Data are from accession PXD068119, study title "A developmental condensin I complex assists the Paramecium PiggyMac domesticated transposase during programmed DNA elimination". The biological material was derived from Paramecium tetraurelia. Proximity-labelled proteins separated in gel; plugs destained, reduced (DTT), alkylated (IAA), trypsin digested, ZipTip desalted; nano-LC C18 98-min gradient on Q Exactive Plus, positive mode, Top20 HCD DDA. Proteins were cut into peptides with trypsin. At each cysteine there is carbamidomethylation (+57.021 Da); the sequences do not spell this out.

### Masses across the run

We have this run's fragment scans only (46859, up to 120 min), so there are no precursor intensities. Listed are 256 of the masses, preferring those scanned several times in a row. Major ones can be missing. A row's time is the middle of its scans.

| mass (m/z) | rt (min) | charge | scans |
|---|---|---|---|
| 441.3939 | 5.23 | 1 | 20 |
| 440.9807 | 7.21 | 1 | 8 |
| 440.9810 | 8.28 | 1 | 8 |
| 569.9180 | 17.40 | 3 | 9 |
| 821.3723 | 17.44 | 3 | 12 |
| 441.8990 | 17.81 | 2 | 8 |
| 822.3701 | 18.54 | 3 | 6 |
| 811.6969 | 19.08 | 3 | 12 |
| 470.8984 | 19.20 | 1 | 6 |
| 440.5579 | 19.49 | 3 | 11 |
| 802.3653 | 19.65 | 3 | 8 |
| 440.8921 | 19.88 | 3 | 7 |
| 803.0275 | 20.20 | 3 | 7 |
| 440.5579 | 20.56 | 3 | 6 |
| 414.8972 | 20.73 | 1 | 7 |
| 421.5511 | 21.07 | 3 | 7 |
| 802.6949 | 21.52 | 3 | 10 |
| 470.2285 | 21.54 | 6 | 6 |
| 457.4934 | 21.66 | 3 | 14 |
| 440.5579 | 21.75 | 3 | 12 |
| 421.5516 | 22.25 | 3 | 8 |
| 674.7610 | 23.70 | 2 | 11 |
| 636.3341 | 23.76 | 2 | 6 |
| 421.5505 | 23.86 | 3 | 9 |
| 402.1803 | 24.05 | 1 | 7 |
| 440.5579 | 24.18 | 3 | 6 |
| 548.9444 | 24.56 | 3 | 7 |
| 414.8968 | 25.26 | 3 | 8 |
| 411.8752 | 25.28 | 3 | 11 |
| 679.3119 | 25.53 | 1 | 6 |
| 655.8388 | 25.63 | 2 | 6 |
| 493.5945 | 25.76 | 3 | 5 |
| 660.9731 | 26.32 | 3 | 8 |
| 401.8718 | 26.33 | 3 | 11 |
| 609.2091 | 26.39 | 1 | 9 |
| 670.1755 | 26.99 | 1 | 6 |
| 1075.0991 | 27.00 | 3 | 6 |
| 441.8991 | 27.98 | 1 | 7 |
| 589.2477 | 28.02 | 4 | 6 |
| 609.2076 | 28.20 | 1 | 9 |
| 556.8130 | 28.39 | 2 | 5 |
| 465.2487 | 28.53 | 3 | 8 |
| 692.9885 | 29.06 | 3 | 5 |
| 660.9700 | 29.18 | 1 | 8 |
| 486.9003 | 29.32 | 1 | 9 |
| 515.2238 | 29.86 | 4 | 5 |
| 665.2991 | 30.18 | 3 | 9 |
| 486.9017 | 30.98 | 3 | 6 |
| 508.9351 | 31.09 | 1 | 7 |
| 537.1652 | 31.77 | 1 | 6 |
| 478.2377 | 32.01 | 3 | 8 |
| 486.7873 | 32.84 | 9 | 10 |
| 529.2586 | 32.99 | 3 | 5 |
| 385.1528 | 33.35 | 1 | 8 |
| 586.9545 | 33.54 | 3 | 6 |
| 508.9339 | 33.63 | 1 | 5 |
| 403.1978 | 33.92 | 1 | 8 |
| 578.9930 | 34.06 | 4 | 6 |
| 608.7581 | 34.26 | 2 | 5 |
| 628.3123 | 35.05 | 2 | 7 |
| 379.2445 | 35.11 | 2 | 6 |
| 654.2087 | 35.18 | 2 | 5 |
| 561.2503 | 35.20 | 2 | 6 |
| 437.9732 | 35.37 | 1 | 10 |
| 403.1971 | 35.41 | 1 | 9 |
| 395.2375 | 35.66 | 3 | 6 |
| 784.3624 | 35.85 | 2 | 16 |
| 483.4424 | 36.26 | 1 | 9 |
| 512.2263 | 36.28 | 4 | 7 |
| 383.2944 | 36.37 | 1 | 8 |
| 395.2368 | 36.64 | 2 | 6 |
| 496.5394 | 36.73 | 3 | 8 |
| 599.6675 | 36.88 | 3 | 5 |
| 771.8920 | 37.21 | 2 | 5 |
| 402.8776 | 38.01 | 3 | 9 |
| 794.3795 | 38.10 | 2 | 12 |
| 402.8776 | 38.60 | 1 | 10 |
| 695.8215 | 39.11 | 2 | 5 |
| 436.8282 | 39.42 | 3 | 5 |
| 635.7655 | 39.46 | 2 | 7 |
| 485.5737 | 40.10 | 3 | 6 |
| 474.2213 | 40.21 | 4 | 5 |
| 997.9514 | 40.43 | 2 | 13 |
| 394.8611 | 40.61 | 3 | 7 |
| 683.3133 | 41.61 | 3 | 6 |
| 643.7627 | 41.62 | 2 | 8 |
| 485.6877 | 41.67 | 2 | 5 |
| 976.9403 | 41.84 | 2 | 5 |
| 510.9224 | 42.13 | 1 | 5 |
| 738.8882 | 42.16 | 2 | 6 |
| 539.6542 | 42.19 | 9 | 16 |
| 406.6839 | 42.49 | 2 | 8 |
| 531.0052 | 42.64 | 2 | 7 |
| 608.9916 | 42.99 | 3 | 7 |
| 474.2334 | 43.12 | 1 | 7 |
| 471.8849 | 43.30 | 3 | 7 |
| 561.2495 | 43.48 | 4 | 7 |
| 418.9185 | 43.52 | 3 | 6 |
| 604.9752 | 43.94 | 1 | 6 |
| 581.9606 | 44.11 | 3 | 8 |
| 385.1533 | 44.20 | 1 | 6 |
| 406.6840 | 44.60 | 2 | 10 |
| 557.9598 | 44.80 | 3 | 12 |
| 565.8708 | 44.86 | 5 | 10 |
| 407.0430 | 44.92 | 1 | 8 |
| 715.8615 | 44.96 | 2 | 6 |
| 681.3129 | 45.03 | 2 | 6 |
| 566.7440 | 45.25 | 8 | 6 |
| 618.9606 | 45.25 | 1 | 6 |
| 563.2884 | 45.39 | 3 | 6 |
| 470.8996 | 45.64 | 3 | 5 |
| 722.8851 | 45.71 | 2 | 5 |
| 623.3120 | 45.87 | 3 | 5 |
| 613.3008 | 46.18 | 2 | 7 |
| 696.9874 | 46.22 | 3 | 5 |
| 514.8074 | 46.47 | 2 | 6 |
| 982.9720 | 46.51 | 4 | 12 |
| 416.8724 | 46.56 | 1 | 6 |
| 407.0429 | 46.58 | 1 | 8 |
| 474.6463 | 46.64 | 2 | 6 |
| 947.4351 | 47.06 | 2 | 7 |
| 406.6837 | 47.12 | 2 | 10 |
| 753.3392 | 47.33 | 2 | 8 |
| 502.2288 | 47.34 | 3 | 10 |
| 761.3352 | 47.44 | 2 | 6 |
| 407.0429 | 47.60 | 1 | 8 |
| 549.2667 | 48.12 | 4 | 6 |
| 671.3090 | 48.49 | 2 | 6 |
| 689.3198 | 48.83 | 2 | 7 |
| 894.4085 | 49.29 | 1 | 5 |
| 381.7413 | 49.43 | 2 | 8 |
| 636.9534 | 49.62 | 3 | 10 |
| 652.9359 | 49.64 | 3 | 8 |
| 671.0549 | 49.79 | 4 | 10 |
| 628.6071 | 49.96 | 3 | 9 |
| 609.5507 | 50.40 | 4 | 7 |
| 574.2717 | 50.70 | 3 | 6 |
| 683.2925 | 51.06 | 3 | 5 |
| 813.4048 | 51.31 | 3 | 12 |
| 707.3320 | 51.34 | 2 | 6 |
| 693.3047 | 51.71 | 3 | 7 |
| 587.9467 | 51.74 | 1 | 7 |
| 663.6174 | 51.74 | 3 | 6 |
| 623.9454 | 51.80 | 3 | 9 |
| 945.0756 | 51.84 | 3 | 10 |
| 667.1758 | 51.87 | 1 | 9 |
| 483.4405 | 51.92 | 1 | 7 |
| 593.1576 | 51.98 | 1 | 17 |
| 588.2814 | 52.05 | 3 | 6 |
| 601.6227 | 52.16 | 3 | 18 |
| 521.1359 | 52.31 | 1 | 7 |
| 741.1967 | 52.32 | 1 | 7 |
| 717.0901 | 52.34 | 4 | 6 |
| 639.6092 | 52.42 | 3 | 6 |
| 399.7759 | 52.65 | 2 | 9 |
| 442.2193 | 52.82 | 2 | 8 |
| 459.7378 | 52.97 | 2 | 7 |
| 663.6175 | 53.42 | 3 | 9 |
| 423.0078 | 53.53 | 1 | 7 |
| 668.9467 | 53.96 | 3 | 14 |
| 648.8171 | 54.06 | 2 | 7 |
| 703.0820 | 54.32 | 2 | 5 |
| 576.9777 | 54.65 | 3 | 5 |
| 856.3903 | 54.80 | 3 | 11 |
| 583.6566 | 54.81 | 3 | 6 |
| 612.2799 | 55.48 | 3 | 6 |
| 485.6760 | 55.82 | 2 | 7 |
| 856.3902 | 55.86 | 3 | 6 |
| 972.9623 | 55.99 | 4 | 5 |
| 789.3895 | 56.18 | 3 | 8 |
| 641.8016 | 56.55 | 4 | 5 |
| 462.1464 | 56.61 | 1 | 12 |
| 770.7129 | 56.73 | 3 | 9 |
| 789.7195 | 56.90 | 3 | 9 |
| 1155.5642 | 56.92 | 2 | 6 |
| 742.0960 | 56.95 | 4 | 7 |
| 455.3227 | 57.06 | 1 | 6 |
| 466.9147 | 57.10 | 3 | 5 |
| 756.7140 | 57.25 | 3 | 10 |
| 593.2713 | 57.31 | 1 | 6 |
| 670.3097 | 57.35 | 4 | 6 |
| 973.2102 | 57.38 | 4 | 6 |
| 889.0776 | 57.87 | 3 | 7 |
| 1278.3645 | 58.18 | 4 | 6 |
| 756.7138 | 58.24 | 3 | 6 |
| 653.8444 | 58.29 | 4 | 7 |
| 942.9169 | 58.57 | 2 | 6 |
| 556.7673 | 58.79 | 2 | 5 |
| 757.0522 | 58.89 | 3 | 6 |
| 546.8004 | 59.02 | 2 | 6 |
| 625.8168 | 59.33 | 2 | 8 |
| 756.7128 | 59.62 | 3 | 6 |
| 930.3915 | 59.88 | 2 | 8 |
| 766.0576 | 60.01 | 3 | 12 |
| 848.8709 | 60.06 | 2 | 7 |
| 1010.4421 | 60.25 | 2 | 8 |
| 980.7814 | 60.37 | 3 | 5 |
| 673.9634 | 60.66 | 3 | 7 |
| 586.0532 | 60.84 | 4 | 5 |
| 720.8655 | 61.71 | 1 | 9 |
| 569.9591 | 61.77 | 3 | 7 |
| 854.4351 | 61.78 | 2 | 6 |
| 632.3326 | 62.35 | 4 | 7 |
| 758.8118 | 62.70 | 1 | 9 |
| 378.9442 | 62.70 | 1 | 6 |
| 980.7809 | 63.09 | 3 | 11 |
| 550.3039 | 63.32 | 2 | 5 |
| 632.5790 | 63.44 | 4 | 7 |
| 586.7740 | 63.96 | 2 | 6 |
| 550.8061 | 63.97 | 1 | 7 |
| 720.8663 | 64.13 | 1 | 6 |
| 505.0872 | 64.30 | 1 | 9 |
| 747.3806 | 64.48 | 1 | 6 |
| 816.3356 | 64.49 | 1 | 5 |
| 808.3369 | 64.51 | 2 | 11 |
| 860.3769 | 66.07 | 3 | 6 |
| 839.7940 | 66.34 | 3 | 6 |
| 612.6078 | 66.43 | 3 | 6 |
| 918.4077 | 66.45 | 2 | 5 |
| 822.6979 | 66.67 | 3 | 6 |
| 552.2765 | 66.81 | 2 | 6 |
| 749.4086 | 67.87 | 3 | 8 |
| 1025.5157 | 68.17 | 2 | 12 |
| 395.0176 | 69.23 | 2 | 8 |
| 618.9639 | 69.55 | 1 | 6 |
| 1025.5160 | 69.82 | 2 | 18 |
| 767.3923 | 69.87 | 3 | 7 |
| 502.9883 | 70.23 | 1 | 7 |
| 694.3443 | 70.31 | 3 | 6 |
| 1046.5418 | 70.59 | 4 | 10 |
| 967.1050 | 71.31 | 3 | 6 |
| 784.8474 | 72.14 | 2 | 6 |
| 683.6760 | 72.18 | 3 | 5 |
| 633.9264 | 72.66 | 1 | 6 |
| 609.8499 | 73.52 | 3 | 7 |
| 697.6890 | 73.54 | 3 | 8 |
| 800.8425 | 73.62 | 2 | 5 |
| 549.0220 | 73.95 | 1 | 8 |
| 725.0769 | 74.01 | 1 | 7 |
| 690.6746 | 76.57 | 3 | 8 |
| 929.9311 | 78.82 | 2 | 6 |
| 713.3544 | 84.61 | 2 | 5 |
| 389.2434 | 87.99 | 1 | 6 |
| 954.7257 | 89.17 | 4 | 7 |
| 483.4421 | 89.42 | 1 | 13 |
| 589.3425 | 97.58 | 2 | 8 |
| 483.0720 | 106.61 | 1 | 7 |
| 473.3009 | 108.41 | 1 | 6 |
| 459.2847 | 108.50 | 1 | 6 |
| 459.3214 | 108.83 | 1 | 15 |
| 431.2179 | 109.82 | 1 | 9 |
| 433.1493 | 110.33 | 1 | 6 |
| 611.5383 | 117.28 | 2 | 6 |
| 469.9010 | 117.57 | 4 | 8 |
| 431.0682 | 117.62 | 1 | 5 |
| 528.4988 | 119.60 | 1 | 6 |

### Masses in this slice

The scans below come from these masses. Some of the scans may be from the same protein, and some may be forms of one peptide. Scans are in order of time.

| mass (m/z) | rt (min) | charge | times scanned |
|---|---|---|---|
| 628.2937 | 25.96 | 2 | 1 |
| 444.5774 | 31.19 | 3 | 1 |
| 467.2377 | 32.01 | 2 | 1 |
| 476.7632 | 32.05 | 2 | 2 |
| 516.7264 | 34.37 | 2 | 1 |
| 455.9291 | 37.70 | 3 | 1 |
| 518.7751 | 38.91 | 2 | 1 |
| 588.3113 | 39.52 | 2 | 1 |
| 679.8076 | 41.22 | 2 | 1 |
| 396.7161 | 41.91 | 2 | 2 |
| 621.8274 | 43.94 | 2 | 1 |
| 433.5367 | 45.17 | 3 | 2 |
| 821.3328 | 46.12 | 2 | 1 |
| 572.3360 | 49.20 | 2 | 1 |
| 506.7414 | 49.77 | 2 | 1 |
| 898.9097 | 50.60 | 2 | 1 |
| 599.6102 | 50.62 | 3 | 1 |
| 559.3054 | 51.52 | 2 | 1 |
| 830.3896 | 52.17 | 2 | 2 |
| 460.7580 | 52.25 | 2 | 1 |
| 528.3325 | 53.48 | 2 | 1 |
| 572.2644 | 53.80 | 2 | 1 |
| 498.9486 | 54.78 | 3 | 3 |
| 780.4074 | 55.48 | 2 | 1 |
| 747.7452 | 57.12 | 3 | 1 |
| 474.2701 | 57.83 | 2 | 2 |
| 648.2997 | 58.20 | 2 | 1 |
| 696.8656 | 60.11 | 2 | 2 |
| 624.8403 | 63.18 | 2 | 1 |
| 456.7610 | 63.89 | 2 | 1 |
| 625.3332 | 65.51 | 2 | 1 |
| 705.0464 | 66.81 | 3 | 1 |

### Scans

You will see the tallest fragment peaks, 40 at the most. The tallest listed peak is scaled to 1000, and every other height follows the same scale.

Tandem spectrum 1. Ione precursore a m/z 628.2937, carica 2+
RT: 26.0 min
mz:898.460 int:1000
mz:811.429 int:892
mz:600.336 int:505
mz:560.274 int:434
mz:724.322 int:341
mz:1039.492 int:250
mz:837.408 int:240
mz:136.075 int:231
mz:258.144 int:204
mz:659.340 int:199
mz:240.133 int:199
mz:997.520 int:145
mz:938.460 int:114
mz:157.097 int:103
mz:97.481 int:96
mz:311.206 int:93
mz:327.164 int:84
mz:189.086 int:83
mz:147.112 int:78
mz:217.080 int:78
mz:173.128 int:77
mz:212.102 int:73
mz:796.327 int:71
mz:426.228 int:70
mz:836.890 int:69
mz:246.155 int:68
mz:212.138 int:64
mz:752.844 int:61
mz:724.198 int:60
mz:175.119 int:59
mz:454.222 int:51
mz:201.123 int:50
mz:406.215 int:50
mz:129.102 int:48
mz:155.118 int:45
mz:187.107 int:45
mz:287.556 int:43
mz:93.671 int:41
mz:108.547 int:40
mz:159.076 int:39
Peak identities: 175.12 -> y1 +R, 724.32 -> y5, 837.41 -> y6 +L, 938.46 -> y7 +T, 1039.49 -> y8 +T, 217.08 -> b2 +SE, 189.09 -> a2, 136.08 -> Imm-Y
Candidate: SETTLEEYQR (0.99)
Source protein: tryptophan--tRNA ligase (GSPATT00001942001, A0D783)

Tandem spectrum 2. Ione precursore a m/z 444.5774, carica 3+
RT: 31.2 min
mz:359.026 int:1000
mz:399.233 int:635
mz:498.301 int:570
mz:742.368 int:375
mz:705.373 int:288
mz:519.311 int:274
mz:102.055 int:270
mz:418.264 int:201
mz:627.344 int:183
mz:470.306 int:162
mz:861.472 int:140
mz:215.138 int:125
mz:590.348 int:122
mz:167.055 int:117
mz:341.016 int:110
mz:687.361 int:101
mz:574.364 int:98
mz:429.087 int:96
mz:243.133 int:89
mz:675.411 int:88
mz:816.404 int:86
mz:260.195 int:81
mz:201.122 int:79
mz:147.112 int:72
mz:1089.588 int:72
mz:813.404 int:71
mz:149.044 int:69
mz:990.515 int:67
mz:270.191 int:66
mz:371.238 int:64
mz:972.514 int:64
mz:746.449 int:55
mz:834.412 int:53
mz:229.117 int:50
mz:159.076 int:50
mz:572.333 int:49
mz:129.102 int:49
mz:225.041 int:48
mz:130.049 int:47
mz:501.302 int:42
Peak identities: 147.11 -> y1 +K, 260.20 -> y2 +L, 418.26 -> y4 +GT, 519.31 -> y5 +T, 590.35 -> y6 +A, 705.37 -> y7 +D, 834.41 -> y8 +E, 270.19 -> b2 +RL, 399.23 -> b3 +E, 498.30 -> b4 +V, 627.34 -> b5 +E, 742.37 -> b6 +D, 813.40 -> b7 +A, 129.10 -> y1-H2O, 201.12 -> y4-NH3++, 501.30 -> y5-H2O, 572.33 -> y6-H2O, 687.36 -> y7-H2O, 816.40 -> y8-H2O, 371.24 -> a3, 470.31 -> a4, 159.08 -> internal TG, 215.14 -> internal TL, 229.12 -> internal EV, 243.13 -> internal LE, 102.06 -> Imm-E
Candidate: RLEVEDATGTLK (0.99)
Source protein: Uncharacterized protein (GSPATT00025291001, A0EB90)

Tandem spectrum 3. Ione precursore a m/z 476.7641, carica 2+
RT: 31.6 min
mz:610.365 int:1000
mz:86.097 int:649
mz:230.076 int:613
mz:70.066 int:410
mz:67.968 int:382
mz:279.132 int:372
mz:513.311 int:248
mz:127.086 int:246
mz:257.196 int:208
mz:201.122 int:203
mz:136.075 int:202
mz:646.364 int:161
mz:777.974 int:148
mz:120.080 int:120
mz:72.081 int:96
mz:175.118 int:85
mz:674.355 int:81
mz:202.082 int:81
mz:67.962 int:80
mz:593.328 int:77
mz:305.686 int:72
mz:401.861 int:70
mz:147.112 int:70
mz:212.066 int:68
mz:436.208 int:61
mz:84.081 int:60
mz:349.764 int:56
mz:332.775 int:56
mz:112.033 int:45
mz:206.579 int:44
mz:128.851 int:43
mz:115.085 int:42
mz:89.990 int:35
Peak identities: 175.12 -> y1 +R, 513.31 -> y4 +PQI, 610.37 -> y5 +P, 305.69 -> y5++, 230.08 -> b2 +DN, 212.07 -> b2-H2O, 202.08 -> a2, 70.07 -> Imm-P, 86.10 -> Imm-L/I
Candidate: DNIPPQIR (0.95)
Source protein: Beta/gamma crystallin 'Greek key' domain-containing protein (GSPATT00029566001, A0BK69)

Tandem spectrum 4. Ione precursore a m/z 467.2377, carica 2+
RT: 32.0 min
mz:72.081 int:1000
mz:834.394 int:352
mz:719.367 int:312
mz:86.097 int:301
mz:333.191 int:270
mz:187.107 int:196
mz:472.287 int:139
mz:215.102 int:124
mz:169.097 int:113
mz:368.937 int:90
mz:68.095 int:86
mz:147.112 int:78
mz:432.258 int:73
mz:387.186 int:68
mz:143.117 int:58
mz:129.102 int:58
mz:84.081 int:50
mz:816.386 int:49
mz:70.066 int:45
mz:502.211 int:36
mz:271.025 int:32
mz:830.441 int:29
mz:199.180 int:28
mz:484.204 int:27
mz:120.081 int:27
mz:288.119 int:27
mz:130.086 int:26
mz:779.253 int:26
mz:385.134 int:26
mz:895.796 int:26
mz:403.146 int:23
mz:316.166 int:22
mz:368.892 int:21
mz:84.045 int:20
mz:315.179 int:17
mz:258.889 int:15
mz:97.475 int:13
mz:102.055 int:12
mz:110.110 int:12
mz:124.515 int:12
Peak identities: 147.11 -> y1 +K, 333.19 -> y2 +W, 432.26 -> y3 +V, 719.37 -> y6 +GTE, 834.39 -> y7 +D, 215.10 -> b2 +VD, 502.21 -> b5 +GTE, 129.10 -> y1-H2O, 130.09 -> y1-NH3, 315.18 -> y2-H2O, 316.17 -> y2-NH3, 816.39 -> y7-H2O, 484.20 -> b5-H2O, 187.11 -> a2, 288.12 -> internal GTE, 387.19 -> internal GTEV, 403.15 -> internal DGTE, 72.08 -> Imm-V, 84.05 -> Imm-E-H2O, 84.08 -> Imm-K-NH3, 102.06 -> Imm-E
Candidate: VDGTEVWK (0.99)
Source protein: Beta/gamma crystallin 'Greek key' domain-containing protein (GSPATT00029566001, A0BK69)

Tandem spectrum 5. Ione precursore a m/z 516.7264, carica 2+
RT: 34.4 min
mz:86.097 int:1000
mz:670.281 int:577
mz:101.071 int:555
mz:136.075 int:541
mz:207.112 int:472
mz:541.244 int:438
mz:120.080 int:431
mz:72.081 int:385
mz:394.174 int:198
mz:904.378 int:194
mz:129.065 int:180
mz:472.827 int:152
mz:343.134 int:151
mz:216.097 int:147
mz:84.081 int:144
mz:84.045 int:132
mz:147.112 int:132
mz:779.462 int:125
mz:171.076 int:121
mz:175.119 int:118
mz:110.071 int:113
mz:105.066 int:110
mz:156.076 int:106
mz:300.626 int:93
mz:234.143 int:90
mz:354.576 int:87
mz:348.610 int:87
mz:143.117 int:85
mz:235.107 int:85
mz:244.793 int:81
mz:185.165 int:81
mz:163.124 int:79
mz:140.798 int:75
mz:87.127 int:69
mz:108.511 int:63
Peak identities: 147.11 -> y1 +K, 234.14 -> y2 +S, 394.17 -> y3 +C, 541.24 -> y4 +F, 670.28 -> y5 +E, 904.38 -> y7 +SF, 129.07 -> b2 +GA, 216.10 -> b3 +S, 101.07 -> a2, 84.05 -> Imm-E-H2O, 84.08 -> Imm-K-NH3, 120.08 -> Imm-F
Candidate: GASFEFCSK (0.99)
Source protein: Beta/gamma crystallin 'Greek key' domain-containing protein (GSPATT00029566001, A0BK69)

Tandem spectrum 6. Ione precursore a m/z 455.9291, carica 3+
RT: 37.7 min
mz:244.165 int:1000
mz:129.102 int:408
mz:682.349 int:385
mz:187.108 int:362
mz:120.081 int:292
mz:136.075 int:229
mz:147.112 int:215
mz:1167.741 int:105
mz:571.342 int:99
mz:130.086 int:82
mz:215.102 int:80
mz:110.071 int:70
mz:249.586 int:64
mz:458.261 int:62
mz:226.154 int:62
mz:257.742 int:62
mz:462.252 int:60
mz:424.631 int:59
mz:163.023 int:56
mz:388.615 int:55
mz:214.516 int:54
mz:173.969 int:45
Peak identities: 147.11 -> y1 +K, 244.17 -> y2 +P, 458.26 -> y4 +VD, 571.34 -> y5 +I, 215.10 -> b2 +DV, 682.35 -> b6, 129.10 -> y1-H2O, 130.09 -> y1-NH3, 226.15 -> y2-H2O, 187.11 -> a2
Candidate: DVKPQNIIVDPK (0.95)
Source protein: non-specific serine/threonine protein kinase (GSPATT00009173001, A0CPR4)

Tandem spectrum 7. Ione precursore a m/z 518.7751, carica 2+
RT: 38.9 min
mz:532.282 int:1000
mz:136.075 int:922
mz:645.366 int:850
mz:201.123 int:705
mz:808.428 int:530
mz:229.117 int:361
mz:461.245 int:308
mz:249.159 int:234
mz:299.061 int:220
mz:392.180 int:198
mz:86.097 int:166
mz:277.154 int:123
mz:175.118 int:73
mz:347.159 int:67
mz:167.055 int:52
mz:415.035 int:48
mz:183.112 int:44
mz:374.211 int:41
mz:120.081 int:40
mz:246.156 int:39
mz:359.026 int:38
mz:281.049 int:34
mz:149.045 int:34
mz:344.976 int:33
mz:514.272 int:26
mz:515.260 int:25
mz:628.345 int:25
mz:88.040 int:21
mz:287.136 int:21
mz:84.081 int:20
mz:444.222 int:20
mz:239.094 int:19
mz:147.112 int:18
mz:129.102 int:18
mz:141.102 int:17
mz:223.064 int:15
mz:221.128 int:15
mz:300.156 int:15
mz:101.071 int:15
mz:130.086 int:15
Peak identities: 175.12 -> y1 +R, 246.16 -> y2 +A, 374.21 -> y3 +Q, 461.25 -> y4 +S, 532.28 -> y5 +A, 645.37 -> y6 +L, 808.43 -> y7 +Y, 229.12 -> b2 +DL, 392.18 -> b3 +Y, 444.22 -> y4-NH3, 514.27 -> y5-H2O, 515.26 -> y5-NH3, 628.35 -> y6-NH3, 88.04 -> a1, 201.12 -> a2, 249.16 -> internal LY-CO, 277.15 -> internal LY, 287.14 -> internal ASQ, 86.10 -> Imm-L/I, 101.07 -> Imm-Q, 136.08 -> Imm-Y
Candidate: DLYLASQAR (0.99)
Source protein: Uncharacterized protein (GSPATT00025291001, A0EB90)

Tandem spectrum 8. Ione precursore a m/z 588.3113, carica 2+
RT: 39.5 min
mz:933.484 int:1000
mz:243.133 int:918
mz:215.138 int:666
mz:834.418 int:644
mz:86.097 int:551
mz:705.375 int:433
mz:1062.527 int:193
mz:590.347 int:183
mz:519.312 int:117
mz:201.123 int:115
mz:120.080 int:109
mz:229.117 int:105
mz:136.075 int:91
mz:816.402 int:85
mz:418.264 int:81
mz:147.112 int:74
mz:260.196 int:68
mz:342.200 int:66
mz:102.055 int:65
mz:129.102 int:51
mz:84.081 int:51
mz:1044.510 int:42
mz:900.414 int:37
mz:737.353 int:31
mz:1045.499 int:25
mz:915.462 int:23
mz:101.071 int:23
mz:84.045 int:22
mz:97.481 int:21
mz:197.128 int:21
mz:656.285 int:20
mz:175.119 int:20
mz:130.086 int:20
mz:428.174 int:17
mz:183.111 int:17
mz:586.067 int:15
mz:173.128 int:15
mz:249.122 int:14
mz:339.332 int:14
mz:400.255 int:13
Against scan 2, this peptide measures about 156.10 Da lighter. Shared peaks include scan 2's y1, y2, y4, y5, y6, y7 and y8. Moved by the same mass: that scan's b3 to 243.13 (b2 here), b4 to 342.20 (b3 here).
Peak identities: 147.11 -> y1 +K, 260.20 -> y2 +L, 418.26 -> y4 +GT, 519.31 -> y5 +T, 590.35 -> y6 +A, 705.38 -> y7 +D, 834.42 -> y8 +E, 933.48 -> y9 +V, 1062.53 -> y10 +E, 243.13 -> b2 +LE, 342.20 -> b3 +V, 129.10 -> y1-H2O, 130.09 -> y1-NH3, 400.26 -> y4-H2O, 816.40 -> y8-H2O, 1044.51 -> y10-H2O, 1045.50 -> y10-NH3, 215.14 -> a2, 201.12 -> internal EV-CO, 229.12 -> internal EV, 84.05 -> Imm-E-H2O, 84.08 -> Imm-K-NH3, 86.10 -> Imm-L/I, 102.06 -> Imm-E
Candidate: LEVEDATGTLK (0.99)
Source protein: Uncharacterized protein (GSPATT00025291001, A0EB90)

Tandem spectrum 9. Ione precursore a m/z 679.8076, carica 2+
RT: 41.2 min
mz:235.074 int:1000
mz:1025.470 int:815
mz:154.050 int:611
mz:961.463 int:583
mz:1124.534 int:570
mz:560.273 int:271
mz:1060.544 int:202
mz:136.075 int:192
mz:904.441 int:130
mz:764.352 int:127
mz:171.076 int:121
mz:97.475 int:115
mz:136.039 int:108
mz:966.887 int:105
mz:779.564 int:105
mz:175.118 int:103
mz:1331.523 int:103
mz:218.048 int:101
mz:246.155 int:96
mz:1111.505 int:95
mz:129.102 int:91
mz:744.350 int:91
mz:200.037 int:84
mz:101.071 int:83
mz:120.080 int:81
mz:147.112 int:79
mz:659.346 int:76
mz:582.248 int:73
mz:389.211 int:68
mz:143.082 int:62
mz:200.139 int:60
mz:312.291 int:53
Peak identities: 147.11 -> y1 +K, 389.21 -> y5, 764.35 -> y8 +DIM[+15.9949], 1025.47 -> y11 +GGF, 1124.53 -> y12 +V, 235.07 -> b2 +SM[+15.9949], 129.10 -> y1-H2O, 961.46 -> y11-CH4SO, 1060.54 -> y12-CH4SO, 171.08 -> b2-CH4SO, 120.08 -> Imm-F
Candidate: SM[+15.9949]VGGFDIM[+15.9949]GAGGK (0.90)
Source protein: a variant or close relative of Beta/gamma crystallin 'Greek key' domain-containing protein (GSPATT00029566001, A0BK69)

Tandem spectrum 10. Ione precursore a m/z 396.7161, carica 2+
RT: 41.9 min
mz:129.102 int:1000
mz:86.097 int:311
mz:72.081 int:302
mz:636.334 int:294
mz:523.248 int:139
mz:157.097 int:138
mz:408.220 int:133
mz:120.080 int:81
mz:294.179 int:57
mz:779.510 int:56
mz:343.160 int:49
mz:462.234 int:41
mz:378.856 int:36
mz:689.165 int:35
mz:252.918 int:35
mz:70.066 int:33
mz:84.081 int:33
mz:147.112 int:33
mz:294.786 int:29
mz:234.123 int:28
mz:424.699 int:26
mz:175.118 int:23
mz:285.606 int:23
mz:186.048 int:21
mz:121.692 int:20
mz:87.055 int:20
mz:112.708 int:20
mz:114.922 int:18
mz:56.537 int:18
Peak identities: 147.11 -> y1 +K, 294.18 -> y2 +F, 408.22 -> y3 +N, 523.25 -> y4 +D, 636.33 -> y5 +L, 157.10 -> b2 +GV, 129.10 -> a2, 343.16 -> internal LDN, 72.08 -> Imm-V, 84.08 -> Imm-K-NH3, 86.10 -> Imm-L/I, 87.06 -> Imm-N, 120.08 -> Imm-F
Candidate: GVLDNFK (0.99)
Source protein: Uncharacterized protein (GSPATT00025291001, A0EB90)

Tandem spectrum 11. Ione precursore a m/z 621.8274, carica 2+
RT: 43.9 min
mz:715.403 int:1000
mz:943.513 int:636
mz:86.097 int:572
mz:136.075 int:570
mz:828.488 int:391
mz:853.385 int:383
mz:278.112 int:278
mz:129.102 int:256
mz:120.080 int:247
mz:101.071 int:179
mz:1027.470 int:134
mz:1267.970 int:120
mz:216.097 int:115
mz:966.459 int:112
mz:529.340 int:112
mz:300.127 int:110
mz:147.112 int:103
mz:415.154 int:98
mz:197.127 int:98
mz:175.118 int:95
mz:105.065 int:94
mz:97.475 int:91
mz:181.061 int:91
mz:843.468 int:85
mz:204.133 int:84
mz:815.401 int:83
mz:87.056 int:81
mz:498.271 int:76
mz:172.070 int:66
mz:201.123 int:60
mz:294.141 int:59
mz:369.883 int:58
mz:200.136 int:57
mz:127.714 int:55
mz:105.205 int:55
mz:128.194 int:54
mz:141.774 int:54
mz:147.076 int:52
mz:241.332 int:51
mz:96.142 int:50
Peak identities: 175.12 -> y1 +R, 529.34 -> y4 +LQL, 715.40 -> y6 +GE, 828.49 -> y7 +I, 943.51 -> y8 +D, 172.07 -> b2 +NG, 300.13 -> b3 +Q, 415.15 -> b4 +D, 87.06 -> a1, 86.10 -> Imm-L/I, 101.07 -> Imm-Q
Candidate: NGQDIGELQLR (0.99)
Source protein: Uncharacterized protein (GSPATT00019830001, A0DSX0)

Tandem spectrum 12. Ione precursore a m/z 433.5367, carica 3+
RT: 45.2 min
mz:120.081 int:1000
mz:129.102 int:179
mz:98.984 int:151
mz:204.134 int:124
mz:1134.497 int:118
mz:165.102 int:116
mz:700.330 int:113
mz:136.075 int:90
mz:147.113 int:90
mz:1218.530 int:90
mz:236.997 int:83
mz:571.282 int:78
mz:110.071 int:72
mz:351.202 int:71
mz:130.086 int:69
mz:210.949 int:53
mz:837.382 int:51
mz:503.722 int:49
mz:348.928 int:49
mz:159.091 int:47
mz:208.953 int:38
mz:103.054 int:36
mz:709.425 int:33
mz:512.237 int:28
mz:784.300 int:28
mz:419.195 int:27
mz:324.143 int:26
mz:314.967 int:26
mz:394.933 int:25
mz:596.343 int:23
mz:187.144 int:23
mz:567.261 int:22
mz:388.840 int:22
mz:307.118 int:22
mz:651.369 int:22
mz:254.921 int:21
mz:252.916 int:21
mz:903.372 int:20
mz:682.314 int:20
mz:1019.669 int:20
Peak identities: 147.11 -> y1 +K, 204.13 -> y2 +G, 351.20 -> y3 +F, 571.28 -> y5 +GY, 700.33 -> y6 +E, 837.38 -> y7 +H, 419.20 -> y7++, 512.24 -> y8++ +W, 129.10 -> y1-H2O, 130.09 -> y1-NH3, 682.31 -> y6-H2O, 503.72 -> y8-NH3++, 567.26 -> y9-H2O++, 324.14 -> internal WH, 110.07 -> Imm-H, 120.08 -> Imm-F, 136.08 -> Imm-Y, 159.09 -> Imm-W
Candidate: FQWHEGYFGK (0.99)
Source protein: Beta/gamma crystallin 'Greek key' domain-containing protein (GSPATT00029566001, A0BK69)

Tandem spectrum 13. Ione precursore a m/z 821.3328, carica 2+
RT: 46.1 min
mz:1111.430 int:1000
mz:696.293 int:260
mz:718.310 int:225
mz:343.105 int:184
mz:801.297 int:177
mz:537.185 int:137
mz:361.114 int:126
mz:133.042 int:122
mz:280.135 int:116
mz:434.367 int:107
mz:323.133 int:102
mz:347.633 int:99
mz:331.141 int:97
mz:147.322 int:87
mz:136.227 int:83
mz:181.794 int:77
Peak identities: 801.30 -> y6, 1111.43 -> y8 +FY, 361.11 -> b3 +EAC, 343.11 -> b3-H2O, 331.14 -> internal CAV, 133.04 -> Imm-C(cam)
Candidate: EACAVFYSECDYK (0.90)
Source protein: Beta/gamma crystallin 'Greek key' domain-containing protein (GSPATT00029566001, A0BK69)

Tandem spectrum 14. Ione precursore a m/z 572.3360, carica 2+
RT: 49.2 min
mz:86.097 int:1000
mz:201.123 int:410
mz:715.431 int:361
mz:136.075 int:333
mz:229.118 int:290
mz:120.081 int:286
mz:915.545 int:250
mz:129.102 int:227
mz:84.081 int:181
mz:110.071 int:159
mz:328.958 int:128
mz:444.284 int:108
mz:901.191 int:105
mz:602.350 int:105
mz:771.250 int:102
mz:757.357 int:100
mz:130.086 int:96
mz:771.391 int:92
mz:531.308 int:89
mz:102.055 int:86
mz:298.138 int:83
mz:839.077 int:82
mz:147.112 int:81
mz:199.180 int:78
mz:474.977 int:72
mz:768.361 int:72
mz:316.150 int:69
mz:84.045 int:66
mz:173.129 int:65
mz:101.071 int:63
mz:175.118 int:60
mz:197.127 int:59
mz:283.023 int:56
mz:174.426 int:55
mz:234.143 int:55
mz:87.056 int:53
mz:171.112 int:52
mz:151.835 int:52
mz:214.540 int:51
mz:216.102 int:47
Peak identities: 147.11 -> y1 +K, 234.14 -> y2 +S, 444.28 -> y4 +PI, 531.31 -> y5 +S, 602.35 -> y6 +A, 715.43 -> y7 +L, 915.55 -> y9 +SL, 229.12 -> b2 +VE, 316.15 -> b3 +S, 129.10 -> y1-H2O, 130.09 -> y1-NH3, 298.14 -> b3-H2O, 201.12 -> a2, 84.05 -> Imm-E-H2O, 84.08 -> Imm-K-NH3, 86.10 -> Imm-L/I, 102.06 -> Imm-E
Candidate: VESLLASPISK (0.99)
Source protein: RNA helicase (GSPATT00022180001, A0E144)

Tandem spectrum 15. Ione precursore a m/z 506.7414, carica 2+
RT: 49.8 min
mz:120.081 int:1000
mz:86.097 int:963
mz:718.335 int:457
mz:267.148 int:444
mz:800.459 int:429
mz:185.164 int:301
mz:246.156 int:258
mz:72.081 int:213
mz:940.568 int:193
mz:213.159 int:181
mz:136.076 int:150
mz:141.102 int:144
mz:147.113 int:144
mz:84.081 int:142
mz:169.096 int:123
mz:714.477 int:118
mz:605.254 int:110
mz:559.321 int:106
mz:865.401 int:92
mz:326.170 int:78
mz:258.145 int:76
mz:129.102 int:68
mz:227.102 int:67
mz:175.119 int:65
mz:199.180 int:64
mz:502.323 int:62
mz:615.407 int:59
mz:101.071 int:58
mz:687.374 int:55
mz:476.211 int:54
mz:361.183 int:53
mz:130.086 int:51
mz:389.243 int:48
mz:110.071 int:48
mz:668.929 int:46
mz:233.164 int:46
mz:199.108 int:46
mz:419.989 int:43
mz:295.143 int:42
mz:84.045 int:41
Peak identities: 175.12 -> y1 +R, 246.16 -> y2 +A, 361.18 -> y3 +D, 476.21 -> y4 +D, 605.25 -> y5 +E, 718.34 -> y6 +L, 865.40 -> y7 +F, 295.14 -> b2 +FF, 267.15 -> a2, 84.05 -> Imm-E-H2O, 86.10 -> Imm-L/I, 120.08 -> Imm-F
Candidate: FFLEDDAR (0.99)
Source protein: tryptophan--tRNA ligase (GSPATT00001942001, A0D783)

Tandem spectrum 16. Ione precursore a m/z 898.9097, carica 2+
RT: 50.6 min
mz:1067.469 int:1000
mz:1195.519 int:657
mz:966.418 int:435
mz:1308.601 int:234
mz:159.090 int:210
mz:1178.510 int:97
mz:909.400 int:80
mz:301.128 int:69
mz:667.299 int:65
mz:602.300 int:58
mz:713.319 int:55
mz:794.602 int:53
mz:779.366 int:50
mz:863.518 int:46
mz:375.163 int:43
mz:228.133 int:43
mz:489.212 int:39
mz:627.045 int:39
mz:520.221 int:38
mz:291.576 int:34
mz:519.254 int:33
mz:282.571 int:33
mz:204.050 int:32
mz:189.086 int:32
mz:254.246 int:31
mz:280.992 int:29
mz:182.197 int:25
Peak identities: 520.22 -> y4, 667.30 -> y5 +F, 909.40 -> y8 +GAN, 966.42 -> y9 +G, 1067.47 -> y10 +T, 1195.52 -> y11 +Q, 1308.60 -> y12 +L, 189.09 -> b2 +TS, 375.16 -> b3 +W, 489.21 -> b4 +N, 602.30 -> b5 +L, 1178.51 -> y11-NH3, 713.32 -> b6-NH3, 228.13 -> internal NL, 301.13 -> internal WN, 159.09 -> Imm-W
Candidate: TSWNLQTGGANFCGQR (0.99)
Source protein: a variant or close relative of Beta/gamma crystallin 'Greek key' domain-containing protein (GSPATT00029566001, A0BK69)

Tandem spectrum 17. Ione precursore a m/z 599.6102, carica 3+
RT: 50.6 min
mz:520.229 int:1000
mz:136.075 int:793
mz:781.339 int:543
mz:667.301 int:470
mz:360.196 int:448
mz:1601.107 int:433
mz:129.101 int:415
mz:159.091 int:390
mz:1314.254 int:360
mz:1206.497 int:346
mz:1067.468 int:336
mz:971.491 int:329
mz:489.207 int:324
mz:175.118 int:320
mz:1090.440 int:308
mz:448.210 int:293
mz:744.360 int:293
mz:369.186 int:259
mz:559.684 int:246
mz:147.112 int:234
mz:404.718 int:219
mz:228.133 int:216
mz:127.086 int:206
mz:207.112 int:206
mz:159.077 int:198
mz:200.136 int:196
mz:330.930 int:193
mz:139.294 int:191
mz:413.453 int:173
The same neutral mass as scan 16, at another charge and at about the same time. Recurring here: scan 16's b4, y4, y5 and y10.
Peak identities: 175.12 -> y1 +R, 360.20 -> y3 +GQ, 520.23 -> y4 +C, 667.30 -> y5 +F, 781.34 -> y6 +N, 1067.47 -> y10, 489.21 -> b4, 159.09 -> Imm-W
Candidate: TSWNLQTGGANFCGQR (0.90)
Source protein: a variant or close relative of Beta/gamma crystallin 'Greek key' domain-containing protein (GSPATT00029566001, A0BK69)

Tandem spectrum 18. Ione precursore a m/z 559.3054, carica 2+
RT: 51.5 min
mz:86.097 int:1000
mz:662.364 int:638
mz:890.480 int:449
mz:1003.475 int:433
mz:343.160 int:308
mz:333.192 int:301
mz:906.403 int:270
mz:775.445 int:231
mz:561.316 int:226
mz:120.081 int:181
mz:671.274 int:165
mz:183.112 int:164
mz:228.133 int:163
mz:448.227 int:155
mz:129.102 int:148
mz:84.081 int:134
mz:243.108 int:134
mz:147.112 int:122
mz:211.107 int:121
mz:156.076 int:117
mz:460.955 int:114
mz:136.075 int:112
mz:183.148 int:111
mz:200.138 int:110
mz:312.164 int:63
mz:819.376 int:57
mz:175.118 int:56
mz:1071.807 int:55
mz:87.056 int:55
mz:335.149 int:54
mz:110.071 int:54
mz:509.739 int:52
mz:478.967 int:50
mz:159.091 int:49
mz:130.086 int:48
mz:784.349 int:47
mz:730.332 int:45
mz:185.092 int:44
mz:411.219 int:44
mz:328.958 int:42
Peak identities: 175.12 -> y1 +R, 335.15 -> y2 +C, 448.23 -> y3 +I, 561.32 -> y4 +L, 662.36 -> y5 +T, 775.45 -> y6 +L, 890.48 -> y7 +D, 228.13 -> b2 +LN, 343.16 -> b3 +D, 211.11 -> b2-NH3, 200.14 -> a2, 86.10 -> Imm-L/I, 87.06 -> Imm-N
Candidate: LNDLTLICR (0.99)
Source protein: a variant or close relative of Serine/threonine-protein phosphatase (GSPATT00005882001, A0BZR3)

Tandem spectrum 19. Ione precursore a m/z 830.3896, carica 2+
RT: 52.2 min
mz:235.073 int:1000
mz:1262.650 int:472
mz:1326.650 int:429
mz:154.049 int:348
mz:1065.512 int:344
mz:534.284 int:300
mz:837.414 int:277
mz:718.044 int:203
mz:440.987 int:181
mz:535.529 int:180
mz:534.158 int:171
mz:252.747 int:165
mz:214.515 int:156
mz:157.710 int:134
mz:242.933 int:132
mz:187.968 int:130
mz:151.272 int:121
Peak identities: 534.28 -> y6, 837.41 -> y9 +M[+15.9949]GV, 1065.51 -> y11 +DI, 1326.65 -> y14 +GGF, 235.07 -> b2 +SM[+15.9949]
Candidate: SM[+15.9949]VGGFDIM[+15.9949]GVGASATK (0.90)
Source protein: Beta/gamma crystallin 'Greek key' domain-containing protein (GSPATT00029566001, A0BK69)

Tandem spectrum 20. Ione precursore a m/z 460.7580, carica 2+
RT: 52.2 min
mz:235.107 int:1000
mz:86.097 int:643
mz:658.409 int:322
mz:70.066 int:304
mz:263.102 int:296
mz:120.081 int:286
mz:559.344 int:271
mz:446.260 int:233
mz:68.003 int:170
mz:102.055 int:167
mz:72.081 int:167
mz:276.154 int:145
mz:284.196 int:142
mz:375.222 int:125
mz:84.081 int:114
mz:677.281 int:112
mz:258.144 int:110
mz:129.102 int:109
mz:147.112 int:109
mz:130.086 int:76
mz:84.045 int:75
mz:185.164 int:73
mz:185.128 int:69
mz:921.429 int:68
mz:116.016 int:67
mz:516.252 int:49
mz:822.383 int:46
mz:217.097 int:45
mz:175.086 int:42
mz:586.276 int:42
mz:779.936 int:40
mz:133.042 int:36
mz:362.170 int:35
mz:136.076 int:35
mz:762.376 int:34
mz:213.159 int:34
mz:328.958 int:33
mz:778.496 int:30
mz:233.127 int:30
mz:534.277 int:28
Peak identities: 147.11 -> y1 +K, 276.15 -> y2 +E, 375.22 -> y3 +V, 446.26 -> y4 +A, 559.34 -> y5 +I, 658.41 -> y6 +V, 263.10 -> b2 +DF, 362.17 -> b3 +V, 129.10 -> y1-H2O, 130.09 -> y1-NH3, 258.14 -> y2-H2O, 235.11 -> a2, 185.13 -> internal IA, 185.16 -> internal VI-CO, 213.16 -> internal VI, 284.20 -> internal VIA, 72.08 -> Imm-V, 84.05 -> Imm-E-H2O, 84.08 -> Imm-K-NH3, 86.10 -> Imm-L/I, 102.06 -> Imm-E, 120.08 -> Imm-F
Candidate: DFVIAVEK (0.99)
Source protein: a variant or close relative of Beta/gamma crystallin 'Greek key' domain-containing protein (GSPATT00029566001, A0BK69)

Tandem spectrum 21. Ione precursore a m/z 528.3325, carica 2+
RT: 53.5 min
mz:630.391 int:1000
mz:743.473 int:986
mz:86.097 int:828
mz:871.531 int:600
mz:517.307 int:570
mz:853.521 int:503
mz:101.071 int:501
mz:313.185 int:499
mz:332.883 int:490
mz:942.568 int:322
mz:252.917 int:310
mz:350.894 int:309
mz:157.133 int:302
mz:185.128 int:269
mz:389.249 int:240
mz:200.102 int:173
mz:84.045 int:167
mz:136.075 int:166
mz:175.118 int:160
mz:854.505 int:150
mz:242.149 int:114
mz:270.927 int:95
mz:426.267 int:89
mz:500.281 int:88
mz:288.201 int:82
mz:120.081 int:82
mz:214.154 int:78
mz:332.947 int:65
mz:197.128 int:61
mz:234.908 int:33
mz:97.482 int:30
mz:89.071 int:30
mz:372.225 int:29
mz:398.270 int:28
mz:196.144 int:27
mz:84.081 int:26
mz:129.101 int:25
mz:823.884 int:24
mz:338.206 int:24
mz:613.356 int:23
Peak identities: 175.12 -> y1 +R, 288.20 -> y2 +L, 389.25 -> y3 +T, 517.31 -> y4 +Q, 630.39 -> y5 +L, 743.47 -> y6 +L, 871.53 -> y7 +Q, 942.57 -> y8 +A, 185.13 -> b2 +LA, 313.19 -> b3 +Q, 426.27 -> b4 +L, 372.23 -> y3-NH3, 500.28 -> y4-NH3, 853.52 -> y7-H2O, 854.51 -> y7-NH3, 157.13 -> a2, 200.10 -> internal AQ, 214.15 -> internal QL-CO, 242.15 -> internal QL, 84.05 -> Imm-Q-NH3, 86.10 -> Imm-L/I, 101.07 -> Imm-Q
Candidate: LAQLLQTLR (0.99)
Source protein: Uncharacterized protein (GSPATT00025291001, A0EB90)

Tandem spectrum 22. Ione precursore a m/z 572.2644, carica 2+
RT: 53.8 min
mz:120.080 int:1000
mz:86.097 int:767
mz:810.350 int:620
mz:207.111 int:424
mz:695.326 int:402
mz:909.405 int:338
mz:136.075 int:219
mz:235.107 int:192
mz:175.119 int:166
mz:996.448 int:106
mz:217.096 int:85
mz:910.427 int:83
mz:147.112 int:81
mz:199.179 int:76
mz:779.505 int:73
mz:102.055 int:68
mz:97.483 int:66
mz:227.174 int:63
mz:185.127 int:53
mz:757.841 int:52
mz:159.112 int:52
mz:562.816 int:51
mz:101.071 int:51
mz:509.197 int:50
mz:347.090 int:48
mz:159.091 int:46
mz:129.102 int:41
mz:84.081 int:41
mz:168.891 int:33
Peak identities: 175.12 -> y1 +R, 695.33 -> y5, 810.35 -> y6 +D, 996.45 -> y8 +SV, 235.11 -> b2 +FS, 217.10 -> b2-H2O, 207.11 -> a2, 120.08 -> Imm-F, 136.08 -> Imm-Y, 159.09 -> Imm-W
Candidate: FSVDGNWYR (0.99)
Source protein: Uncharacterized protein (GSPATT00019830001, A0DSX0)

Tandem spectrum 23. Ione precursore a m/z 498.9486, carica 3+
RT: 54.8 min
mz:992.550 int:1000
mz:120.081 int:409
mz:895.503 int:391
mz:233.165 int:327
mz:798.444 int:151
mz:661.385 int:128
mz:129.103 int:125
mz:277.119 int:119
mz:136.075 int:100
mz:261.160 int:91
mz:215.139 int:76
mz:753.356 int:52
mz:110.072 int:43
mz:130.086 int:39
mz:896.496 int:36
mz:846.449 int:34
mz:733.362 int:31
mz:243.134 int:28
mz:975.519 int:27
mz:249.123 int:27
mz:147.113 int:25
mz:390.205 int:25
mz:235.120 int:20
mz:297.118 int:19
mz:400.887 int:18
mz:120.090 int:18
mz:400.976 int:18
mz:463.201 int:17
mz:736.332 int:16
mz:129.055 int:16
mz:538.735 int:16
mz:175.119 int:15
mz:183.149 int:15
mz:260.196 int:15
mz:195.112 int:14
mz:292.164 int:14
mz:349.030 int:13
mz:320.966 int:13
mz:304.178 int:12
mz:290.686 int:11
Peak identities: 147.11 -> y1 +K, 260.20 -> y2 +L, 661.39 -> y6, 798.44 -> y7 +H, 895.50 -> y8 +P, 992.55 -> y9 +P, 261.16 -> b2 +LF, 390.21 -> b3 +E, 129.10 -> y1-H2O, 130.09 -> y1-NH3, 975.52 -> y9-NH3, 233.17 -> a2, 195.11 -> internal PP, 215.14 -> internal EL-CO, 235.12 -> internal PH, 243.13 -> internal EL, 249.12 -> internal FE-CO, 277.12 -> internal FE, 110.07 -> Imm-H, 120.08 -> Imm-F
Candidate: LFELPPHSSINLK (0.99)
Source protein: Beta/gamma crystallin 'Greek key' domain-containing protein (GSPATT00029566001, A0BK69)

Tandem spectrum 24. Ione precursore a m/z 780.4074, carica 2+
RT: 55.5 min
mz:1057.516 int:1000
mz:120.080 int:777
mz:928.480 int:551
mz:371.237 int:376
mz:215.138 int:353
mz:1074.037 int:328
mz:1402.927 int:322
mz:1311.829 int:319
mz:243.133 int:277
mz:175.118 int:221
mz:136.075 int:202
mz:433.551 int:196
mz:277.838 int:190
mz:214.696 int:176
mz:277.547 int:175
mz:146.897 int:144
Peak identities: 175.12 -> y1 +R, 371.24 -> y3 +PV, 928.48 -> y8, 1057.52 -> y9 +E, 243.13 -> b2 +EI, 215.14 -> a2, 120.08 -> Imm-F
Candidate: EIFLEESNVQPVR (0.90)
Source protein: Serine/threonine-protein phosphatase (GSPATT00005882001, A0BZR3)

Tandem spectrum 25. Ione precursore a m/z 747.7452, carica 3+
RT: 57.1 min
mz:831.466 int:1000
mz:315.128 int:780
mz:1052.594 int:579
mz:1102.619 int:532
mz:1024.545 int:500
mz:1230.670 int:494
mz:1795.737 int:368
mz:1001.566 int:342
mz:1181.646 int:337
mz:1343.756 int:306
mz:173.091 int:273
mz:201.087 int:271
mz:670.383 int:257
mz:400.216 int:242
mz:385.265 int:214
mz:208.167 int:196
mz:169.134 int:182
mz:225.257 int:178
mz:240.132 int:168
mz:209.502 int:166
Peak identities: 831.47 -> y8, 1001.57 -> y10 +AV, 1102.62 -> y11 +T, 1230.67 -> y12 +Q, 201.09 -> b2 +AE, 315.13 -> b3 +N, 173.09 -> a2, 400.22 -> internal VQTA
Candidate: AENLQGVISVQTAVAQAATNKK (0.90)
Source protein: Uncharacterized protein (GSPATT00025291001, A0EB90)

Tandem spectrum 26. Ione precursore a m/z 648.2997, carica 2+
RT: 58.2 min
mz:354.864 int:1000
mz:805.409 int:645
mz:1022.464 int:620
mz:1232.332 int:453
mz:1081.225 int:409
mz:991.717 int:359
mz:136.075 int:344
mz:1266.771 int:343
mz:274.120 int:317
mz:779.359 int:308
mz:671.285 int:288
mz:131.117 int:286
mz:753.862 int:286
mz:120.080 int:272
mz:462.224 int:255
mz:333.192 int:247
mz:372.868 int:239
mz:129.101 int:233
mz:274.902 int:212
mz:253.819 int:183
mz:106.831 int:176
Peak identities: 333.19 -> y2 +WK, 805.41 -> y6, 1022.46 -> y8 +GC, 274.12 -> b2 +IC, 129.10 -> y1-H2O, 120.08 -> Imm-F
Candidate: ICGCPVFEWK (0.90)
Source protein: Beta/gamma crystallin 'Greek key' domain-containing protein (GSPATT00029566001, A0BK69)

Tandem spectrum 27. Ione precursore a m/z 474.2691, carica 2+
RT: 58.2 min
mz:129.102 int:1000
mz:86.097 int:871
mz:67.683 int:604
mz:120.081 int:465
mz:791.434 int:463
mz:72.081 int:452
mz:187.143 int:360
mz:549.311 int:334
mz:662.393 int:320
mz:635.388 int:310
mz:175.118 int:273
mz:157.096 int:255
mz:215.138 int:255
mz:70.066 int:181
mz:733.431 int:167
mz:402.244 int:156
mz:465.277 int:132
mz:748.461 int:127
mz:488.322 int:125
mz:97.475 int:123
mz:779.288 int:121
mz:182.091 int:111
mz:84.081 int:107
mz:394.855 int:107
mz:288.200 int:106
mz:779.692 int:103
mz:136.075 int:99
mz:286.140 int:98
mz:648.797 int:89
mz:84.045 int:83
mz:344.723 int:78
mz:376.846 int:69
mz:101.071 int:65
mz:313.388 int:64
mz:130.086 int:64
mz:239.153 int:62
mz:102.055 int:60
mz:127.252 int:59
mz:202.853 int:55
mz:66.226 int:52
Peak identities: 175.12 -> y1 +R, 288.20 -> y2 +L, 402.24 -> y3 +N, 549.31 -> y4 +F, 662.39 -> y5 +L, 791.43 -> y6 +E, 157.10 -> b2 +GV, 286.14 -> b3 +E, 129.10 -> a2, 72.08 -> Imm-V, 84.05 -> Imm-E-H2O, 86.10 -> Imm-L/I, 102.06 -> Imm-E, 120.08 -> Imm-F
Candidate: GVELFNLR (0.99)
Source protein: RNA helicase (PTMB.400c, Q6BFH3)

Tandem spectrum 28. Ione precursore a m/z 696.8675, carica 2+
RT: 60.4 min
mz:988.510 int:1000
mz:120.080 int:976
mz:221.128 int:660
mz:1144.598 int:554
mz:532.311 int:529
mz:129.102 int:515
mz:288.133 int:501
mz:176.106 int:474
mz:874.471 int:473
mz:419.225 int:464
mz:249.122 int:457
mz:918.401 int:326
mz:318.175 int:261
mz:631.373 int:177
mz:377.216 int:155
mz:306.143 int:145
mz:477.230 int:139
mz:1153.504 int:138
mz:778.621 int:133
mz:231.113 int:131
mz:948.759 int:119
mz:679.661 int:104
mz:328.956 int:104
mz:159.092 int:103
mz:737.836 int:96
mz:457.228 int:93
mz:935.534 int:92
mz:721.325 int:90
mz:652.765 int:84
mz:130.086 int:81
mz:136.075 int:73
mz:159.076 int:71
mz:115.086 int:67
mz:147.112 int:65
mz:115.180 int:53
Peak identities: 147.11 -> y1 +K, 318.18 -> y3 +GN, 419.23 -> y4 +T, 532.31 -> y5 +L, 631.37 -> y6 +V, 874.47 -> y8 +GW, 988.51 -> y9 +N, 1144.60 -> y11 +GV, 249.12 -> b2 +FT, 306.14 -> b3 +G, 129.10 -> y1-H2O, 130.09 -> y1-NH3, 231.11 -> b2-H2O, 288.13 -> b3-H2O, 221.13 -> a2, 159.08 -> internal TG, 120.08 -> Imm-F, 159.09 -> Imm-W
Candidate: FTGVNGWVLTGNK (0.99)
Source protein: a variant or close relative of Beta/gamma crystallin 'Greek key' domain-containing protein (GSPATT00029566001, A0BK69)

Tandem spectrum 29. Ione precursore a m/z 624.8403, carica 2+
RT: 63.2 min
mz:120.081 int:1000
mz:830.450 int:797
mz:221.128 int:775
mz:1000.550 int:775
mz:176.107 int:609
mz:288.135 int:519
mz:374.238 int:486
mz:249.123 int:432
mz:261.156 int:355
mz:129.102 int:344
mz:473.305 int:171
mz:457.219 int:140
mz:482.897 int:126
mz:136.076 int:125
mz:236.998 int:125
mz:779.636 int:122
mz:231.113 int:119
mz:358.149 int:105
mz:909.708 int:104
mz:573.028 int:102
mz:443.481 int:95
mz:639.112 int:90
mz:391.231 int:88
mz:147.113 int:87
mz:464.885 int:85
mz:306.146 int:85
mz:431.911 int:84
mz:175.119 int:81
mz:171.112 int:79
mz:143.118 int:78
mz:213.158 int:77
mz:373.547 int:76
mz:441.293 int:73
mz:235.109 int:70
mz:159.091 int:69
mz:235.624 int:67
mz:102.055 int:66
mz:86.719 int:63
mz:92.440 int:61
Peak identities: 147.11 -> y1 +K, 261.16 -> y2 +N, 374.24 -> y3 +L, 473.31 -> y4 +V, 830.45 -> y7 +NGW, 1000.55 -> y9 +GI, 249.12 -> b2 +FT, 306.15 -> b3 +G, 129.10 -> y1-H2O, 231.11 -> b2-H2O, 288.14 -> b3-H2O, 221.13 -> a2, 143.12 -> internal GI-CO, 171.11 -> internal GI, 213.16 -> internal VL, 358.15 -> internal NGW, 457.22 -> internal NGWV, 120.08 -> Imm-F, 159.09 -> Imm-W
Candidate: FTGINGWVLNK (0.99)
Source protein: Beta/gamma crystallin 'Greek key' domain-containing protein (GSPATT00029566001, A0BK69)

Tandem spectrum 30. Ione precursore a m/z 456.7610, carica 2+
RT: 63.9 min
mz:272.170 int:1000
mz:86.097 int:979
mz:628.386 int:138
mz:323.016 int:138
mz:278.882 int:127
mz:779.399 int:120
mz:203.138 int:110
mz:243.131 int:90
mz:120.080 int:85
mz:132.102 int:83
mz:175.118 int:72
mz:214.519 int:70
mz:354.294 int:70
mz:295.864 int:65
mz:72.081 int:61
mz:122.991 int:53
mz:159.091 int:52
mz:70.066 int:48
Peak identities: no ion series assigned
Candidate: unidentified

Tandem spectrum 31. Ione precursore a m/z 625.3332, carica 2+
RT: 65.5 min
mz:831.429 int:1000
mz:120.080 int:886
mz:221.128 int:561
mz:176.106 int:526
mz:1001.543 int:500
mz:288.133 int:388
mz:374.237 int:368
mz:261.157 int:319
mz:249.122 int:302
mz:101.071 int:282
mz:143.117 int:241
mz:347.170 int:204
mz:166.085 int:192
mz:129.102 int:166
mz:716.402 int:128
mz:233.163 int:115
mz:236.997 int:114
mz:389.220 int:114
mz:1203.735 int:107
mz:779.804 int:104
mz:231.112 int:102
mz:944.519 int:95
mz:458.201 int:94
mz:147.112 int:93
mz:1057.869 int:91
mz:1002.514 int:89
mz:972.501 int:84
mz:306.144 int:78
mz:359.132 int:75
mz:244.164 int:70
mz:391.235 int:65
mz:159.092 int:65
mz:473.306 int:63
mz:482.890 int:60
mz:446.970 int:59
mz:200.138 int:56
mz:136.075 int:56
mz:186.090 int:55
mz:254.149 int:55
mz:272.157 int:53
Against scan 29, the neutral mass is about 0.99 Da heavier. Recurring here: that scan's b2, b3, y1, y2, y3 and y4. Shifted by that mass: scan 29's y7 to 831.43, y9 to 1001.54.
Peak identities: 147.11 -> y1 +K, 261.16 -> y2 +N, 374.24 -> y3 +L, 473.31 -> y4 +V, 716.40 -> y6 +GW, 831.43 -> y7 +N[+0.9840], 944.52 -> y8 +I, 1001.54 -> y9 +G, 249.12 -> b2 +FT, 306.14 -> b3 +G, 129.10 -> y1-H2O, 231.11 -> b2-H2O, 288.13 -> b3-H2O, 221.13 -> a2, 254.15 -> internal TGI-H2O, 272.16 -> internal TGI, 359.13 -> internal N[+0.9840]GW, 458.20 -> internal N[+0.9840]GWV, 120.08 -> Imm-F, 159.09 -> Imm-W
Candidate: FTGIN[+0.9840]GWVLNK (0.99)
Source protein: Beta/gamma crystallin 'Greek key' domain-containing protein (GSPATT00029566001, A0BK69)

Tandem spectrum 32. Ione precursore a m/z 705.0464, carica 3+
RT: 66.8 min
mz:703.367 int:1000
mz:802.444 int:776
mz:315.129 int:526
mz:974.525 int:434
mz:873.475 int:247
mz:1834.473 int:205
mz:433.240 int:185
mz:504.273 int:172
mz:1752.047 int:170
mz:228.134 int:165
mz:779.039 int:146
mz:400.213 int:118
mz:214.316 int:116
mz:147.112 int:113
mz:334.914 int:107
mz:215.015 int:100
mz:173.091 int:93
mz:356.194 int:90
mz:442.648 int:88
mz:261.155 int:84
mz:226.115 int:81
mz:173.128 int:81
Against scan 25, the neutral mass is about 128.10 Da lighter. Recurring here: scan 25's b3. Shifted by that mass: that scan's y8 to 703.37 (y7 here), y10 to 873.48 (y9 here), y11 to 974.53 (y10 here).
Peak identities: 147.11 -> y1 +K, 261.16 -> y2 +N, 433.24 -> y4 +AT, 504.27 -> y5 +A, 703.37 -> y7 +AQ, 802.44 -> y8 +V, 873.48 -> y9 +A, 974.53 -> y10 +T, 315.13 -> b3 +AEN, 173.09 -> a2, 228.13 -> internal NL, 356.19 -> internal NLQ
Candidate: AENLQGVISVQTAVAQAATNK (0.90)
Source protein: Uncharacterized protein (GSPATT00025291001, A0EB90)

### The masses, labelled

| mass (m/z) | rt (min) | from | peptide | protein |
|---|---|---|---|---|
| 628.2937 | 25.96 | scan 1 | SETTLEEYQR | tryptophan--tRNA ligase (A0D783) |
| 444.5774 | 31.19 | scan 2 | RLEVEDATGTLK | Uncharacterized protein (A0EB90) |
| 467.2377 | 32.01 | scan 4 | VDGTEVWK | Beta/gamma crystallin 'Greek key' domain-containing protein (A0BK69) |
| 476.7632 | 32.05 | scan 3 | DNIPPQIR | Beta/gamma crystallin 'Greek key' domain-containing protein (A0BK69) |
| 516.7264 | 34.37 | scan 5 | GASFEFCSK | Beta/gamma crystallin 'Greek key' domain-containing protein (A0BK69) |
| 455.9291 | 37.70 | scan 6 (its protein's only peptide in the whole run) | DVKPQNIIVDPK | non-specific serine/threonine protein kinase (A0CPR4) (rests on one peptide) |
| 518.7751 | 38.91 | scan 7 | DLYLASQAR | Uncharacterized protein (A0EB90) |
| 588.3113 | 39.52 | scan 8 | LEVEDATGTLK | Uncharacterized protein (A0EB90) |
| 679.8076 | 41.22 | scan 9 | SM[+15.9949]VGGFDIM[+15.9949]GAGGK | a variant or close relative of Beta/gamma crystallin 'Greek key' domain-containing protein (A0BK69) |
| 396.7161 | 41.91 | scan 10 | GVLDNFK | Uncharacterized protein (A0EB90) |
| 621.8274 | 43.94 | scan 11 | NGQDIGELQLR | Uncharacterized protein (A0DSX0) |
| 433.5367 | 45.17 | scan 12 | FQWHEGYFGK | Beta/gamma crystallin 'Greek key' domain-containing protein (A0BK69) |
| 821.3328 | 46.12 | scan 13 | EACAVFYSECDYK | Beta/gamma crystallin 'Greek key' domain-containing protein (A0BK69) |
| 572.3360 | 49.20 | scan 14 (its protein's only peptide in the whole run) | VESLLASPISK | RNA helicase (A0E144) (rests on one peptide) |
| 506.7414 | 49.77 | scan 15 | FFLEDDAR | tryptophan--tRNA ligase (A0D783) |
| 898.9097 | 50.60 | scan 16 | TSWNLQTGGANFCGQR | a variant or close relative of Beta/gamma crystallin 'Greek key' domain-containing protein (A0BK69) |
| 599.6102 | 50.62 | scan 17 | TSWNLQTGGANFCGQR | a variant or close relative of Beta/gamma crystallin 'Greek key' domain-containing protein (A0BK69) |
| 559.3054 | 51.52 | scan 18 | LNDLTLICR | a variant or close relative of Serine/threonine-protein phosphatase (A0BZR3) |
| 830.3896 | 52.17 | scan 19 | SM[+15.9949]VGGFDIM[+15.9949]GVGASATK | Beta/gamma crystallin 'Greek key' domain-containing protein (A0BK69) |
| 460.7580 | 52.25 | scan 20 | DFVIAVEK | a variant or close relative of Beta/gamma crystallin 'Greek key' domain-containing protein (A0BK69) |
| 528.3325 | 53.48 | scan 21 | LAQLLQTLR | Uncharacterized protein (A0EB90) |
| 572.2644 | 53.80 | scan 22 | FSVDGNWYR | Uncharacterized protein (A0DSX0) |
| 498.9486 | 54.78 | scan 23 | LFELPPHSSINLK | Beta/gamma crystallin 'Greek key' domain-containing protein (A0BK69) |
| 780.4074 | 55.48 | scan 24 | EIFLEESNVQPVR | Serine/threonine-protein phosphatase (A0BZR3) |
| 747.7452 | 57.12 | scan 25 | AENLQGVISVQTAVAQAATNKK | Uncharacterized protein (A0EB90) |
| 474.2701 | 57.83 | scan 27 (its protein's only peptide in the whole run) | GVELFNLR | PTMB.400c (rests on one peptide) |
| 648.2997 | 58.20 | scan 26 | ICGCPVFEWK | Beta/gamma crystallin 'Greek key' domain-containing protein (A0BK69) |
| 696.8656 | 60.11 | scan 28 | FTGVNGWVLTGNK | a variant or close relative of Beta/gamma crystallin 'Greek key' domain-containing protein (A0BK69) |
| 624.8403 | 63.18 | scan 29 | FTGINGWVLNK | Beta/gamma crystallin 'Greek key' domain-containing protein (A0BK69) |
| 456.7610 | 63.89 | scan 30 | unknown | - |
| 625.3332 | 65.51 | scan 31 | FTGIN[+0.9840]GWVLNK | Beta/gamma crystallin 'Greek key' domain-containing protein (A0BK69) |
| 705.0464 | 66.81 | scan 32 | AENLQGVISVQTAVAQAATNK | Uncharacterized protein (A0EB90) |

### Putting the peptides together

- Scans 1 and 15: 2 peptides of tryptophan--tRNA ligase (GSPATT00001942001, A0D783). These scans cover residues 144-153 and 341-348 of its 411 residues.
- Scans 2, 7, 8, 10, 21, 25 and 32: 7 peptides of Uncharacterized protein (GSPATT00025291001, A0EB90). These scans cover residues 54-60, 89-100, 225-233, 259-267 and 279-300 of its 350 residues.
- Scans 3, 4, 5, 9, 12, 13, 16, 17, 19, 20, 23, 26, 28, 29 and 31: 13 peptides of Beta/gamma crystallin 'Greek key' domain-containing protein (GSPATT00029566001, A0BK69) or of its close relatives.
- Scans 11 and 22: 2 peptides of Uncharacterized protein (GSPATT00019830001, A0DSX0). These scans cover residues 97-107 and 703-711 of its 864 residues.
- Scans 18 and 24: 2 peptides of Serine/threonine-protein phosphatase (GSPATT00005882001, A0BZR3) or of its close relatives.